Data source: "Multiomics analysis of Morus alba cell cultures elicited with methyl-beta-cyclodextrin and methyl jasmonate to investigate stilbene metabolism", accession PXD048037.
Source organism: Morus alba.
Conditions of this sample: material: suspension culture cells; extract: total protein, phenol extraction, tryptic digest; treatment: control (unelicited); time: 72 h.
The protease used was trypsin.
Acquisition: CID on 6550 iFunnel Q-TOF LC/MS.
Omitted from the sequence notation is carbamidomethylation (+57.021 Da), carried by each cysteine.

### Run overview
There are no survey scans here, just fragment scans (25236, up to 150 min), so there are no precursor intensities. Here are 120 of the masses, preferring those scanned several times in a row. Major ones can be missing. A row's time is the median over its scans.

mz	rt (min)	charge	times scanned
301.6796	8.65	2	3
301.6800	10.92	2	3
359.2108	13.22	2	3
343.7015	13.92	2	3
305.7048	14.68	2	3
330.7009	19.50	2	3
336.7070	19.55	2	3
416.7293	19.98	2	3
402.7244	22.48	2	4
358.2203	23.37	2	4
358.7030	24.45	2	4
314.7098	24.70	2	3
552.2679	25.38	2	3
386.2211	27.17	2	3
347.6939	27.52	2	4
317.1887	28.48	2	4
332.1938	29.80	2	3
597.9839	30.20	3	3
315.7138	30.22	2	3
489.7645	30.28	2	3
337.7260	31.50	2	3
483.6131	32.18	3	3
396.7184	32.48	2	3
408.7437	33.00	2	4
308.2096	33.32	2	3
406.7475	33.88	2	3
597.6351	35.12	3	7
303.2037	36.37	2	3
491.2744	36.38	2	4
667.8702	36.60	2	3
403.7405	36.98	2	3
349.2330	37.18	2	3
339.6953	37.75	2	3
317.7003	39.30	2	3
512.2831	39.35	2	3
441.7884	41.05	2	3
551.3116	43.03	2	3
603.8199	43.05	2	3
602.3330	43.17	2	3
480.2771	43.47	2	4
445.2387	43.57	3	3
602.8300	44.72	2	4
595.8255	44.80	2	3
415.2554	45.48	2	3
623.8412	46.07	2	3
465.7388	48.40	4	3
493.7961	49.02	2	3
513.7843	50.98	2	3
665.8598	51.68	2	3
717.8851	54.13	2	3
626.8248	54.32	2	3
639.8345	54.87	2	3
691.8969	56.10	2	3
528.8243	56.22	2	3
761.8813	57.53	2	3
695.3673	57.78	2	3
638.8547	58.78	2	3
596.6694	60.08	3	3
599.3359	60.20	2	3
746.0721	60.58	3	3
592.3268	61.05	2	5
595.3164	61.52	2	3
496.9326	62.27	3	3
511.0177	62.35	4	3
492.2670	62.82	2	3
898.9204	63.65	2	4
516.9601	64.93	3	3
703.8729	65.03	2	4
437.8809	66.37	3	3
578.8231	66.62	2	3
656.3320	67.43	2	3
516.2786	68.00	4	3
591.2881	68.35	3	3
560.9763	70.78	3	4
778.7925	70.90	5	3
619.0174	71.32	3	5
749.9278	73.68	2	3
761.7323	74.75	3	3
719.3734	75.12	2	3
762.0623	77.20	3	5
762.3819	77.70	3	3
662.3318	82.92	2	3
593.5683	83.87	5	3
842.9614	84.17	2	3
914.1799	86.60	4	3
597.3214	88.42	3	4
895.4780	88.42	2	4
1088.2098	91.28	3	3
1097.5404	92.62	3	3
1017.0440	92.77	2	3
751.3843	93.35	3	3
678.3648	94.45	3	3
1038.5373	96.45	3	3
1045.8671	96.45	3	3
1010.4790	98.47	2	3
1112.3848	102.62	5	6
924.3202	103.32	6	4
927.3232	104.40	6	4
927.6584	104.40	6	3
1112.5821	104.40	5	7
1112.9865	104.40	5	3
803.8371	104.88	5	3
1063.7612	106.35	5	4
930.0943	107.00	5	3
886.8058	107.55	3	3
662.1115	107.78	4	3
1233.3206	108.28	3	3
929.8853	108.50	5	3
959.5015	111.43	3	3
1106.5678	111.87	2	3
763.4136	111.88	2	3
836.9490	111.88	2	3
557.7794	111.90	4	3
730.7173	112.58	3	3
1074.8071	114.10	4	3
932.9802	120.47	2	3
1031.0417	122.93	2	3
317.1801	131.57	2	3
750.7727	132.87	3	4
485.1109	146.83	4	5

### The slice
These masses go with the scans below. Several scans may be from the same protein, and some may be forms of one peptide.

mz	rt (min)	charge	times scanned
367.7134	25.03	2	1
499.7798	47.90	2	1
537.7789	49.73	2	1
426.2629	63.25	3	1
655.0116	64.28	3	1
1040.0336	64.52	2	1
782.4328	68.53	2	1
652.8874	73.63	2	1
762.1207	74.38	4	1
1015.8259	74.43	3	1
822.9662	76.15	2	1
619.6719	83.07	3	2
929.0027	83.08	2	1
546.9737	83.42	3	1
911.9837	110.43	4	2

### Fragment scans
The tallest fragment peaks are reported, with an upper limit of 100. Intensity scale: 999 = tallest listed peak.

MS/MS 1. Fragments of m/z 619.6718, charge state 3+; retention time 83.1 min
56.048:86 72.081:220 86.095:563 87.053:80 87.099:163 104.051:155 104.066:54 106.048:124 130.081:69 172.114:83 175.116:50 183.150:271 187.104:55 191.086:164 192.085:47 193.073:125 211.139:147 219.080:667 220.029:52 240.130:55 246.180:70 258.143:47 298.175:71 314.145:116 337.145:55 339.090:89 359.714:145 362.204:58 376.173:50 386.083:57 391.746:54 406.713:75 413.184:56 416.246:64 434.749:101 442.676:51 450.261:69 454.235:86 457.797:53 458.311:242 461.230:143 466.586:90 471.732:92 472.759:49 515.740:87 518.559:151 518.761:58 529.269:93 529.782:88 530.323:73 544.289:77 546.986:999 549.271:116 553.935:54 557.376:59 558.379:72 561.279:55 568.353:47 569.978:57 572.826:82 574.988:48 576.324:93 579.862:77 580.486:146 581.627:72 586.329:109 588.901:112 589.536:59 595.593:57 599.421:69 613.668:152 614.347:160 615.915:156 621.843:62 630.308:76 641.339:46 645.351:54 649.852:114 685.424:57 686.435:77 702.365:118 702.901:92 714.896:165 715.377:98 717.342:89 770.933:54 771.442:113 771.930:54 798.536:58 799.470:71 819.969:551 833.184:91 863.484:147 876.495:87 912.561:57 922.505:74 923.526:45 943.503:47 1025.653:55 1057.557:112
Best candidate: MSPLVSALHLYDVANVK 0.99
Fragment ions:
b2: 219.08
Imm-L/I: 86.10
y15^2+: 819.97
Imm-V: 72.08
y13^2+: 714.90
a2: 191.09
Imm-M: 104.05
p-H2O^3+: 613.67
y16^2+: 863.48
y14^2+: 771.44
y10^2+: 586.33
y9^2+: 529.78
y5: 530.32
SPL internal: 298.18
y2: 246.18
y11^2+: 621.84
y6: 645.35
VSA internal: 258.14

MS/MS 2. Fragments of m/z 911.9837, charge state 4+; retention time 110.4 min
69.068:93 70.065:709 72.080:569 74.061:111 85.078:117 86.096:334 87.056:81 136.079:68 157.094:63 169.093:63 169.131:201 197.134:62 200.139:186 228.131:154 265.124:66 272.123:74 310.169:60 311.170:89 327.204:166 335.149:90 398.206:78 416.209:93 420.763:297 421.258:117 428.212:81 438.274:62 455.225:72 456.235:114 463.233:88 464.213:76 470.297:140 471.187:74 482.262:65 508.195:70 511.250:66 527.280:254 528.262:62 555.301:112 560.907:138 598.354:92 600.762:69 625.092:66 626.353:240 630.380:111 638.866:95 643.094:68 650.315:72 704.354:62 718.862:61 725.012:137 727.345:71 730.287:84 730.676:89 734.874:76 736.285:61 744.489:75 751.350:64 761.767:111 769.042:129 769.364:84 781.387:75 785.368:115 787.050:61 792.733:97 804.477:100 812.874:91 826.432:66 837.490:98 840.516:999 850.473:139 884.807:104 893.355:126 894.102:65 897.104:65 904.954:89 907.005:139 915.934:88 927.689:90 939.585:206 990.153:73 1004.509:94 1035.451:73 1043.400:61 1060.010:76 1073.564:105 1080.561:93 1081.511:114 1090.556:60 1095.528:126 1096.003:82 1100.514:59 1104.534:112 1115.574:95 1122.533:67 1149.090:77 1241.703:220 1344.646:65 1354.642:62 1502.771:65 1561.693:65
Best candidate: unidentified

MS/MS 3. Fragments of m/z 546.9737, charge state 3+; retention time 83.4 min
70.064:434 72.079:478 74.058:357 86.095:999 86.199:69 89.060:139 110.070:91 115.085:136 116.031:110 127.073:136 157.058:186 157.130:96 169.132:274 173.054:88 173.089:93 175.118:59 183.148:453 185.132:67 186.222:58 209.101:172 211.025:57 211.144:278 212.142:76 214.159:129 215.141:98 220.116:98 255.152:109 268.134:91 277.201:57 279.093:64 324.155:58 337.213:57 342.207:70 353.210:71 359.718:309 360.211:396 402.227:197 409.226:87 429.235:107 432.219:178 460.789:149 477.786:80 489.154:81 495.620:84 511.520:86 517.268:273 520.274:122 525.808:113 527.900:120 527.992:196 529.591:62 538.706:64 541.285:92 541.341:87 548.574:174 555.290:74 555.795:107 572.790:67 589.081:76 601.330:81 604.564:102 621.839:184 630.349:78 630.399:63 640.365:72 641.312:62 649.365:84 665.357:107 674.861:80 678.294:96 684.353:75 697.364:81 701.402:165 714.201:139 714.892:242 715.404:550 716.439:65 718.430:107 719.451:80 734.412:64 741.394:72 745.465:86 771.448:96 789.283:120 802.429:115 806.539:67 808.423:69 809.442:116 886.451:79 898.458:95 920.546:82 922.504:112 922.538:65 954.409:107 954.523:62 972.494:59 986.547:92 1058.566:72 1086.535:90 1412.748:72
Best candidate: PLVSALHLYDVANVK 0.35; none of these 0.65
Fragment ions:
Imm-L/I: 86.10
Imm-V: 72.08
a2: 183.15
Imm-P: 70.06
b7^2+: 359.72
b2: 211.14
y13^2+: 714.89
y11^2+: 621.84
b7: 718.43
y12^2+: 665.36
y14^2+: 771.45
Imm-H: 110.07
b13^2+: 697.36
y9: 1058.57
b12^2+: 640.37
y7: 808.42

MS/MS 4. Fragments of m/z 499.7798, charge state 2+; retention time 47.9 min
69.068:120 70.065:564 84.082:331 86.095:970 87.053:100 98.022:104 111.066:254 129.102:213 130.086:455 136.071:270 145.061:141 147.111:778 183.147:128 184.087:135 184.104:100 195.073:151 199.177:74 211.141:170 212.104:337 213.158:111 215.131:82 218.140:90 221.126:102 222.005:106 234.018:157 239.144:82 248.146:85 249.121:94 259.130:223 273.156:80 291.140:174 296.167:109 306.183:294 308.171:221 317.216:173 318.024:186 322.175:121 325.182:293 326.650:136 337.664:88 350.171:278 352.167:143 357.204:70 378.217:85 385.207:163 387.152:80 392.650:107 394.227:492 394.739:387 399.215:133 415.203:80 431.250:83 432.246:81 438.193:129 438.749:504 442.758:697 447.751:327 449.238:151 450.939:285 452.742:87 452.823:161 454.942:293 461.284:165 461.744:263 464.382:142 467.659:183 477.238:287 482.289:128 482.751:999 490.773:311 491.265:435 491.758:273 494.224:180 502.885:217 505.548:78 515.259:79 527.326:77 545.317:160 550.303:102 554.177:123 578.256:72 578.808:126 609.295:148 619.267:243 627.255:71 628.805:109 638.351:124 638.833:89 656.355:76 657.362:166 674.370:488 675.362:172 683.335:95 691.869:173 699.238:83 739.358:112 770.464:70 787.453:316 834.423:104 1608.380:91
Best candidate: NPIELDGLK 0.99
Fragment ions:
Imm-L/I: 86.10
y1: 147.11
y8^2+: 442.76
Imm-P: 70.07
y7^2+: 394.23
y6: 674.37
y1-NH3: 130.09
p-NH3^2+: 491.27
b2: 212.10
Imm-K-NH3: 84.08
y7: 787.45
p-H2O^2+: 490.77
b3: 325.18
y1-H2O: 129.10
y3: 317.22
b2-NH3: 195.07
b7: 739.36
b8-H2O: 834.42
y4: 432.25
y5-H2O: 527.33
y6-H2O: 656.36

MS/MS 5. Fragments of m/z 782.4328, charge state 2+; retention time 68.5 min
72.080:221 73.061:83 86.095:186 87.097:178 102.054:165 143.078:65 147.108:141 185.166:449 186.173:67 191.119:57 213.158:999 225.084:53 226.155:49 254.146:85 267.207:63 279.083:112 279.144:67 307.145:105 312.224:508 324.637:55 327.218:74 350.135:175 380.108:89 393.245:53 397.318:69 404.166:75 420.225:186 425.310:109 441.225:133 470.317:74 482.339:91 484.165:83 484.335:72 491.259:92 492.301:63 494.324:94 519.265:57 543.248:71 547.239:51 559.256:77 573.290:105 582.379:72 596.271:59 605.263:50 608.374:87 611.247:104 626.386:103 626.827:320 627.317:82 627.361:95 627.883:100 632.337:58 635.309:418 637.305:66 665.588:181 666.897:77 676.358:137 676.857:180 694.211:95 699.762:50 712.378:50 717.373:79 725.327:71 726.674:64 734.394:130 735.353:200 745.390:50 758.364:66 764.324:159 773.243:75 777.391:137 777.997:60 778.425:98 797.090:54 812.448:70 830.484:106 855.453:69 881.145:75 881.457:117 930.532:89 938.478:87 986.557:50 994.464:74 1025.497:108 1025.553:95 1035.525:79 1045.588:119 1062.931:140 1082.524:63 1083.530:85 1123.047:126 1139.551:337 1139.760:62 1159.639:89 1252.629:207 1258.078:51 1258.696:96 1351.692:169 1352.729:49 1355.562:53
Best candidate: unidentified

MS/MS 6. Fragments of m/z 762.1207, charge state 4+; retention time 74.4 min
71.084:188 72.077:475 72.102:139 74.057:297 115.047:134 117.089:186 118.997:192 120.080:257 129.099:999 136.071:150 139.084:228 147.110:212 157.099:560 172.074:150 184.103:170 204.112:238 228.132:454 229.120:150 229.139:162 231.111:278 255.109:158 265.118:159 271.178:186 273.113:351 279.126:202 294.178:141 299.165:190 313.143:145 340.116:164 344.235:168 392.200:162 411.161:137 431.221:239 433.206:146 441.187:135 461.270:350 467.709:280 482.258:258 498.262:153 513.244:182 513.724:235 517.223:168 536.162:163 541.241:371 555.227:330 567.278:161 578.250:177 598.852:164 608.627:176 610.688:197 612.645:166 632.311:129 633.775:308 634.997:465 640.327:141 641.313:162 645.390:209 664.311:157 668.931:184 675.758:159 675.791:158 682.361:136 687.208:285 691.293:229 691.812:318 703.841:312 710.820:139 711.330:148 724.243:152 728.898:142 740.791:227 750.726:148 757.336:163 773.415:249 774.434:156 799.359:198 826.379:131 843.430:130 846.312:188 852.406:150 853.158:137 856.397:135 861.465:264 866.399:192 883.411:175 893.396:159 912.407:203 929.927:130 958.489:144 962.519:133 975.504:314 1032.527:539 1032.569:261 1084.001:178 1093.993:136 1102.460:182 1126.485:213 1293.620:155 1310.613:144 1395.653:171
Best candidate: GVAADLSHCNTPSQVLDFTGNSELANSLK 0.90
Fragment ions:
b2: 157.10
y10: 1032.53
b3: 228.13
y4: 461.27
y9: 975.50
y8: 861.47
Imm-F: 120.08
b11: 1126.49
y6: 645.39
b21-H2O^2+: 1084.00
b17^2+: 883.41
y13: 1395.65
b9-H2O: 893.40
y7: 774.43
y9-NH3: 958.49
PSQVLD internal: 640.33
b14-H2O^2+: 710.82
y12-NH3^2+: 632.31

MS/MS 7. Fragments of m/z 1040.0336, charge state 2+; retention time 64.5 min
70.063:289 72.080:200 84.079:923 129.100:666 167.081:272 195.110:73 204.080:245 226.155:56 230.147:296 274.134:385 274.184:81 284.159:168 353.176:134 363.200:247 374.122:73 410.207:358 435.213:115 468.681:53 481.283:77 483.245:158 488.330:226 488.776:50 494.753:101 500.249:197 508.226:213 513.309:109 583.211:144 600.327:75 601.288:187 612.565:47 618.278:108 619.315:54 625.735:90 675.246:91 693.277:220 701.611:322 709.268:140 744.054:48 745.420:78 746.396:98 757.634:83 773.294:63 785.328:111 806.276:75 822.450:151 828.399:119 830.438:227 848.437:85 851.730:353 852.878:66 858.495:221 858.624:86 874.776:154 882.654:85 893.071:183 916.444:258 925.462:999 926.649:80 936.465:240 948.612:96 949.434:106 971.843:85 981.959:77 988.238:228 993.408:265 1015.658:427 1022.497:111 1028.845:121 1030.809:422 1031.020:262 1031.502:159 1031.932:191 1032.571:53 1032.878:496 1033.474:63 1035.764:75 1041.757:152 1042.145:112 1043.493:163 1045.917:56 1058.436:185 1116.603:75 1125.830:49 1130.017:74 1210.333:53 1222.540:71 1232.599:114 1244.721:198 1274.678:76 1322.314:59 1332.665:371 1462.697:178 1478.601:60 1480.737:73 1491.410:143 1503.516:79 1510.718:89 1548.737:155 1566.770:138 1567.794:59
Best candidate: TKPSVSFTDEEIQELTVR 0.99
Fragment ions:
y16^2+: 925.46
Imm-K-NH3: 84.08
y11: 1332.67
b2: 230.15
Imm-P: 70.06
p-H2O^2+: 1031.02
y16-H2O^2+: 916.44
b8-H2O: 830.44
y7: 858.50
Imm-V: 72.08
b13: 1462.70
PSV internal: 284.16
p-NH3^2+: 1031.50
y13-H2O: 1548.74
y13: 1566.77
b5: 513.31
b8: 848.44
y2: 274.18
y6: 745.42
y9: 1116.60
b6: 600.33

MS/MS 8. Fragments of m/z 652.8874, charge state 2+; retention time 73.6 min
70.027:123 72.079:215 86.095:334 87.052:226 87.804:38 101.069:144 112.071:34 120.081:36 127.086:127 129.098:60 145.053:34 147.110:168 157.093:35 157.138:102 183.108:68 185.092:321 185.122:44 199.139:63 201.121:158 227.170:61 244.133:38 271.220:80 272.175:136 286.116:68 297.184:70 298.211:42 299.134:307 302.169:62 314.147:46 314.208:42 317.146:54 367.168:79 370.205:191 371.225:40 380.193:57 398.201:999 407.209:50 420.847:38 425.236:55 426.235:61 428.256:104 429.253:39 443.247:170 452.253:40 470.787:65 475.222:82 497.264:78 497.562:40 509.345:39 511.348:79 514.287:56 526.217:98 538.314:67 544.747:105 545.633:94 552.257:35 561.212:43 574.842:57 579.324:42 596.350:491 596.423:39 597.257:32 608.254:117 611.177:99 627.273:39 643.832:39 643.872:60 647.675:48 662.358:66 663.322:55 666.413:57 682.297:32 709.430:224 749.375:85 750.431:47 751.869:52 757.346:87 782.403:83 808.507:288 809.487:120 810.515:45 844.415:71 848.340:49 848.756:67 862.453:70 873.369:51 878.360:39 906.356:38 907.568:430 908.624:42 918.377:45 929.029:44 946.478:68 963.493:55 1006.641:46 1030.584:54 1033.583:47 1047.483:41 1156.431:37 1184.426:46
Best candidate: [Formyl]-GVNVVVIPAGVPR 0.85; none of these 0.15
Fragment ions:
b4: 398.20
b6: 596.35
y9: 907.57
Imm-L/I: 86.10
b2: 185.09
b3: 299.13
y8: 808.51
b7: 709.43
Imm-V: 72.08
a4: 370.21
y2: 272.18
y4: 428.26
b5: 497.26
p-H2O^2+: 643.87
b4-H2O: 380.19
y10: 1006.64
b6-NH3: 579.32
VVV internal: 298.21

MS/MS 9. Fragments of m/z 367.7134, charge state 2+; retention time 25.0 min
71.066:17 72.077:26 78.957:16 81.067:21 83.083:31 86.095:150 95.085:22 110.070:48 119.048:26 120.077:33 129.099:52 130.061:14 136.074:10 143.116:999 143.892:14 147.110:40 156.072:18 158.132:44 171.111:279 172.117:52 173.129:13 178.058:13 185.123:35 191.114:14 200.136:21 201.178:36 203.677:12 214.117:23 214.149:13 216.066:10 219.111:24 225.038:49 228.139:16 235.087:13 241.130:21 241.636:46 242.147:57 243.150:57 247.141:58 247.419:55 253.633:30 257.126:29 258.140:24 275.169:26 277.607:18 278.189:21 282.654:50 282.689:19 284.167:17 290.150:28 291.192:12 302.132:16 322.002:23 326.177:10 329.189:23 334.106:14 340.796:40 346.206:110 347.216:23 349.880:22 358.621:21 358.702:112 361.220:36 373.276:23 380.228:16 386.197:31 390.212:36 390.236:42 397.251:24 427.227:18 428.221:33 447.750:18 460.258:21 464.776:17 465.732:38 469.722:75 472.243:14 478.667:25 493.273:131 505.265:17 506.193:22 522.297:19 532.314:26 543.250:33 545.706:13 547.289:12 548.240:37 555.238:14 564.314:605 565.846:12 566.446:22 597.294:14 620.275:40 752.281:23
Best candidate: GIAFAQK 0.45; GLAFAQK 0.45
Fragment ions under the best match:
a2: 143.12
y5: 564.31
b2: 171.11
Imm-L/I: 86.10
y4: 493.27
p-H2O^2+: 358.70
y3: 346.21
y4^2+: 247.14
b3: 242.15
y5^2+: 282.65
y1: 147.11
Imm-F: 120.08
AFA internal: 290.15
y2: 275.17
AF internal: 219.11
y2-NH3: 258.14
b5: 460.26
y5-NH3: 547.29

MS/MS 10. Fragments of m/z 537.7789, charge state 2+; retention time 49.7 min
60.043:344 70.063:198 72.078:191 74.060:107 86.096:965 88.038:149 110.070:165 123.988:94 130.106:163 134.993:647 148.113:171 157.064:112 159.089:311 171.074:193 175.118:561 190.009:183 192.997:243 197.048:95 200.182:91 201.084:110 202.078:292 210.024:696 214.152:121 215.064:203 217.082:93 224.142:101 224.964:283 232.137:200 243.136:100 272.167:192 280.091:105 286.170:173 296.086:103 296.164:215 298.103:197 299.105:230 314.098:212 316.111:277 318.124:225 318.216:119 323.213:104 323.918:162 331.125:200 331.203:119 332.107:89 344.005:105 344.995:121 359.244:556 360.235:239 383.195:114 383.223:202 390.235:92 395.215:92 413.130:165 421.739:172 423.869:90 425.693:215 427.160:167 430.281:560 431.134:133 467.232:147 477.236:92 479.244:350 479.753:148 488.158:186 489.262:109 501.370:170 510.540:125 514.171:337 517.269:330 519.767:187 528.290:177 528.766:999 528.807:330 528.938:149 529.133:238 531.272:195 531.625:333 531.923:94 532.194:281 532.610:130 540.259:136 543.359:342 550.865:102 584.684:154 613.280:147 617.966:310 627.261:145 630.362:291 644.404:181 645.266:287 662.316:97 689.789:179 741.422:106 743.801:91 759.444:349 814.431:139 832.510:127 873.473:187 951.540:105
Best candidate: [Acetyl]-GDTDTLAALR 0.99
Fragment ions:
p-H2O^2+: 528.77
Imm-L/I: 86.10
y1: 175.12
y4: 430.28
y3: 359.24
y7: 759.44
y5: 543.36
b5-H2O: 514.17
b6: 645.27
b5: 532.19
b3: 316.11
DTD-H2O internal: 314.10
b2: 215.06
b3-H2O: 298.10
y6: 644.40
y8-H2O^2+: 421.74
b4-H2O: 413.13
Imm-D: 88.04
y9-NH3^2+: 479.75
b6-H2O: 627.26
b4: 431.13
Imm-T: 74.06
y7-H2O: 741.42
DTD internal: 332.11

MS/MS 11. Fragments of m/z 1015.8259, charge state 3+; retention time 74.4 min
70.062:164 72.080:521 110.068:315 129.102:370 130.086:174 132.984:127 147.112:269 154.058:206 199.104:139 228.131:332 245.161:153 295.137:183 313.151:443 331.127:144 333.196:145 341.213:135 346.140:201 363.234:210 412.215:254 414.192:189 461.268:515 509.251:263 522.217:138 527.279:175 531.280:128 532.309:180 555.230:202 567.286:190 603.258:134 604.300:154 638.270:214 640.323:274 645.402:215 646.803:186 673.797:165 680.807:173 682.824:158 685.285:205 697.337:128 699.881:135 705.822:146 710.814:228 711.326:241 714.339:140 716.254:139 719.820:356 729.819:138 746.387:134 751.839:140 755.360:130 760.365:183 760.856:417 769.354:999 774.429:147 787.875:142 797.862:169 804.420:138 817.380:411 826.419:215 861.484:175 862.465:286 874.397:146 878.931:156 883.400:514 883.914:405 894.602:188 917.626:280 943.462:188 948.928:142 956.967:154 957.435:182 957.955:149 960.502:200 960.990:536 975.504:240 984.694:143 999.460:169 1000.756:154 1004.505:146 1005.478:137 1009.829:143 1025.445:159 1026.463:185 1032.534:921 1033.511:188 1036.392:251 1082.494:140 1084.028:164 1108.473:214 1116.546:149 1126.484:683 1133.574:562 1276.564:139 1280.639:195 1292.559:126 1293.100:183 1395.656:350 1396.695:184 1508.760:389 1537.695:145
Same neutral mass as scan 6, in a different charge state and at about the same time. Recurring here: scan 6's b17^2+, y4, y6, y7, y8, y9, y10 and y13.
Best candidate: GVAADLSHCNTPSQVLDFTGNSELANSLK 0.99
Fragment ions:
b15^2+: 769.35
y10: 1032.53
b11: 1126.48
y11: 1133.57
Imm-V: 72.08
y4: 461.27
b17^2+: 883.40
NTP internal: 313.15
b15-NH3^2+: 760.86
b16-NH3^2+: 817.38
y14: 1508.76
a2: 129.10
b14^2+: 719.82
y13: 1395.66
b3: 228.13
Imm-H: 110.07
PSQVLD internal: 640.32
y1: 147.11
PSQV internal: 412.22
y9: 975.50
b14-H2O^2+: 710.81
y6: 645.40
b11-H2O: 1108.47
b11-NH3^2+: 555.23
y18^2+: 960.50
y12: 1280.64
y11^2+: 567.29
b5: 414.19
NTP-H2O internal: 295.14
b15-H2O^2+: 760.37
b25^2+: 1293.10
y5: 532.31
b6: 527.28
y8: 861.48
y1-NH3: 130.09
Imm-P: 70.06
b10: 1025.45
y11-NH3: 1116.55
y7: 774.43
b17-H2O^2+: 874.40
b15: 1537.70
p-H2O^3+: 1009.83
TP internal: 199.10
y15^2+: 804.42
b12-H2O^2+: 603.26
b13-H2O: 1292.56

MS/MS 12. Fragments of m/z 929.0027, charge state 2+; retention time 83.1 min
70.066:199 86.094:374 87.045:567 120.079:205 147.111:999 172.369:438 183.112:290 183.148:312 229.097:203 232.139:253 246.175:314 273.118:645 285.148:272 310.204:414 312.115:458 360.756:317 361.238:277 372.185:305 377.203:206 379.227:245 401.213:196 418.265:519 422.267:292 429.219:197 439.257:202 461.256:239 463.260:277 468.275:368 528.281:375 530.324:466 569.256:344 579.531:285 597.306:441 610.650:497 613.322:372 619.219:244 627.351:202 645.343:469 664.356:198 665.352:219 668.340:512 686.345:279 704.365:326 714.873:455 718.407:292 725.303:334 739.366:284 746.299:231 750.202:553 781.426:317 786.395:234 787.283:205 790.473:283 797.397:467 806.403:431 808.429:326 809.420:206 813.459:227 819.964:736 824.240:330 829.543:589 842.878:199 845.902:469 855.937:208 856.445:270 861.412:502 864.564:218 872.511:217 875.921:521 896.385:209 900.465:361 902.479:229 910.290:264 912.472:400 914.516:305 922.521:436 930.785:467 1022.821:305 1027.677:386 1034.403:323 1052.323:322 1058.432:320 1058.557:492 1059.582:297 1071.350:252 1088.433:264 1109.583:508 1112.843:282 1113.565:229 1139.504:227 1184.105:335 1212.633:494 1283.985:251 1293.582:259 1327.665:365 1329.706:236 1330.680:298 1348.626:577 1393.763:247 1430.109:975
Same neutral mass as scan 1, at another charge and at about the same time. Recurring here: scan 1's y2, y5, y6 and y15^2+.
Best candidate: MSPLVSALHLYDVANVK 0.99
Fragment ions:
y1: 147.11
y15^2+: 819.96
b7-H2O: 668.34
b11: 1212.63
y9: 1058.56
y6: 645.34
b15-H2O^2+: 797.40
y5: 530.32
b6-H2O: 597.31
b15^2+: 806.40
b5: 528.28
Imm-L/I: 86.09
y11-NH3^2+: 613.32
PLVSA internal: 468.28
b12: 1327.67
y7: 808.43
b8-H2O: 781.43
y2: 246.18
b7: 686.35
b16^2+ 13C: 856.45
y8^2+: 461.26
y12: 1329.71
y12^2+: 665.35
b16^2+: 855.94
y6-H2O: 627.35
Imm-P: 70.07
b4: 429.22

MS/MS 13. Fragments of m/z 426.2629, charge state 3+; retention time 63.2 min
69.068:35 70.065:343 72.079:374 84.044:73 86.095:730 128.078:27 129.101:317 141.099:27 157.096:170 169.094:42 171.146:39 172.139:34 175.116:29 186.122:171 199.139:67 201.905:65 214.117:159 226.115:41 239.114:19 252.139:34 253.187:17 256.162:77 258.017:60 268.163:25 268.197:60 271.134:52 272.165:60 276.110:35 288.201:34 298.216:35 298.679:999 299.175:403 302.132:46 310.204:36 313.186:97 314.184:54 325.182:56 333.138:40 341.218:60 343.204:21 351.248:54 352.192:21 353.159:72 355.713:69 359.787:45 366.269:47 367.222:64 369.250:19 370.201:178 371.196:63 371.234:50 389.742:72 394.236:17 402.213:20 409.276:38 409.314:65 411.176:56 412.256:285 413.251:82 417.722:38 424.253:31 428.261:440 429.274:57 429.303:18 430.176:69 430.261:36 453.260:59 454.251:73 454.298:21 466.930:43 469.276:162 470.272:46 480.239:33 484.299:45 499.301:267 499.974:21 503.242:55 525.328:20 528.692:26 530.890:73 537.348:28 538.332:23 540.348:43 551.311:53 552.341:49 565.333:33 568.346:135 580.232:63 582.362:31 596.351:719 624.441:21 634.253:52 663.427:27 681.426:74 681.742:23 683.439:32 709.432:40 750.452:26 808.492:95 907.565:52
Compared with scan 8, the neutral mass is about 27.99 Da lighter. The peaks in common include that scan's y4, y8 and y9. Shifted by that mass: scan 8's b2 to 157.10, b3 to 271.13, b4 to 370.20, b5 to 469.28, b6 to 568.35.
Best candidate: GVNVVVIPAGVPR 0.99
Fragment ions:
y6^2+: 298.68
Imm-L/I: 86.10
y6: 596.35
y4: 428.26
Imm-V: 72.08
Imm-P: 70.07
a2: 129.10
VNVV internal: 412.26
y5: 499.30
b4: 370.20
y3^2+: 186.12
b2: 157.10
b5: 469.28
VN internal: 214.12
b6: 568.35
VNV internal: 313.19
y8: 808.49
b7: 681.43
y2: 272.17
b6-NH3: 551.31
b3: 271.13
y9: 907.57
y3: 371.23
y11-NH3^2+: 552.34
a6: 540.35
y7: 709.43
VVIP internal: 409.28
y1: 175.12
y2-NH3^2+: 128.08
b7-H2O: 663.43
y9^2+: 454.30
b4-H2O: 352.19

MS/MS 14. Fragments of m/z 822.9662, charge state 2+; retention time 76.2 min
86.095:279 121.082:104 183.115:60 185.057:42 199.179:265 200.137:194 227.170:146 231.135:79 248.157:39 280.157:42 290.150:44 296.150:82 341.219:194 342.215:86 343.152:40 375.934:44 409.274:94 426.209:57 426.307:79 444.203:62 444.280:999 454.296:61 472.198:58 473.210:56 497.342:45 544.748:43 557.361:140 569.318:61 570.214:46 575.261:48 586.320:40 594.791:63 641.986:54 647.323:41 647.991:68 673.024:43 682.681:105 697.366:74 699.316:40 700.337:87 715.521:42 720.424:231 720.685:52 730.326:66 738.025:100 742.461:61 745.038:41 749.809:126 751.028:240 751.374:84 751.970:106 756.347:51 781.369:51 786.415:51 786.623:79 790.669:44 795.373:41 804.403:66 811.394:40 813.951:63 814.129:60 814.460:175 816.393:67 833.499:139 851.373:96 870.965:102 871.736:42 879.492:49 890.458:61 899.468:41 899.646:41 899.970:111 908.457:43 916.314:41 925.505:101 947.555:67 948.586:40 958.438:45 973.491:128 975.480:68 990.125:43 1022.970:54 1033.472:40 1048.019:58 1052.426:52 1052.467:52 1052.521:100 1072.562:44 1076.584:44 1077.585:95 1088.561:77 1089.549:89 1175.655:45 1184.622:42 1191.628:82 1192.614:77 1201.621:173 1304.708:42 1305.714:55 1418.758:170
Best candidate: no confident match

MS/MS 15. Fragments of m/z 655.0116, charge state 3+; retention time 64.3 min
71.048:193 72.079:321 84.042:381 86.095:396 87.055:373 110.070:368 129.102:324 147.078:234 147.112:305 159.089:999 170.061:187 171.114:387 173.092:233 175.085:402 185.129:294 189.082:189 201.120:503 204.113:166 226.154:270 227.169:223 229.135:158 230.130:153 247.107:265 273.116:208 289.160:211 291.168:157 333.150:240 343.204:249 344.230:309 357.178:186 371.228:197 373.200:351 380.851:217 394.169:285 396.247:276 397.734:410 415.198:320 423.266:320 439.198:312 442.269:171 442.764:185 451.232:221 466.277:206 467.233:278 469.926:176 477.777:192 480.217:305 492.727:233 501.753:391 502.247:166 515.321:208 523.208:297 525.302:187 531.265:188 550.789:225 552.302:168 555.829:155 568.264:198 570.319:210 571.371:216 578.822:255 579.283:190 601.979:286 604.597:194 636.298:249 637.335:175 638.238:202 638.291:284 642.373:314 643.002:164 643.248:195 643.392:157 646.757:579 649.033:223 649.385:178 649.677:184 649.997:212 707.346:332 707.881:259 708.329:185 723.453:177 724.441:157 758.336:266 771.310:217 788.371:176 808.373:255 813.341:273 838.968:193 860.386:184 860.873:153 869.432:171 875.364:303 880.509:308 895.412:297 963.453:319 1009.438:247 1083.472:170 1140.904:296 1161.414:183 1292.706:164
Best candidate: LGTVATVVAAANSTALECSK 0.99
Fragment ions:
Imm-L/I: 86.10
b2: 171.11
Imm-N: 87.06
y6: 707.35
y1-H2O: 129.10
Imm-V: 72.08
b7: 642.37
y1: 147.11
y8: 895.41
y3: 394.17
y7: 808.37
y5: 636.30
b4: 371.23
b6-H2O: 525.30
b8-H2O: 723.45
b5: 442.27

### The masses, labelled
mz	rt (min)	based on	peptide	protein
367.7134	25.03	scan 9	GIAFAQK (I or L uncertain)	Malate dehydrogenase (W9QNR6)
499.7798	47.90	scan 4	NPIELDGLK	Putative Xaa-Pro aminopeptidase P (W9RAY7)
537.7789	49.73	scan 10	[Acetyl]-GDTDTLAALR	Putative Xaa-Pro aminopeptidase P (W9RAY7)
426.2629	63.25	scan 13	GVNVVVIPAGVPR	Malate dehydrogenase (W9QNR6)
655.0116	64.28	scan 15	LGTVATVVAAANSTALECSK	PH domain-containing protein (W9R3A2)
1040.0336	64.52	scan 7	TKPSVSFTDEEIQELTVR	Malate dehydrogenase (W9QNR6)
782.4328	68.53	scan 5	no label	-
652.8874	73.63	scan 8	[Formyl]-GVNVVVIPAGVPR	Malate dehydrogenase (W9QNR6)
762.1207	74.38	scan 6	GVAADLSHCNTPSQVLDFTGNSELANSLK	Malate dehydrogenase (W9QNR6)
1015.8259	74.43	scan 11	GVAADLSHCNTPSQVLDFTGNSELANSLK	Malate dehydrogenase (W9QNR6)
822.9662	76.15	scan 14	no label	-
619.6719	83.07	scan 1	MSPLVSALHLYDVANVK	Malate dehydrogenase (W9QNR6)
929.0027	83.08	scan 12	MSPLVSALHLYDVANVK	Malate dehydrogenase (W9QNR6)
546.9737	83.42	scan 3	PLVSALHLYDVANVK (only a guess)	Malate dehydrogenase (W9QNR6), if the peptide is right
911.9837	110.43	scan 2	no label	-

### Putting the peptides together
- Scans 1, 6, 7, 8, 9, 11, 12 and 13: 5 peptides of Malate dehydrogenase (L484_015952, W9QNR6, Morus notabilis). These scans cover residues 99-157, 265-282 and 385-391 of its 396 residues. Scan 3 may belong here too.
- Scans 4 and 10: 2 peptides of Putative Xaa-Pro aminopeptidase P (L484_009039, W9RAY7, Morus notabilis). These scans cover residues 2-11 and 325-333 of its 660 residues.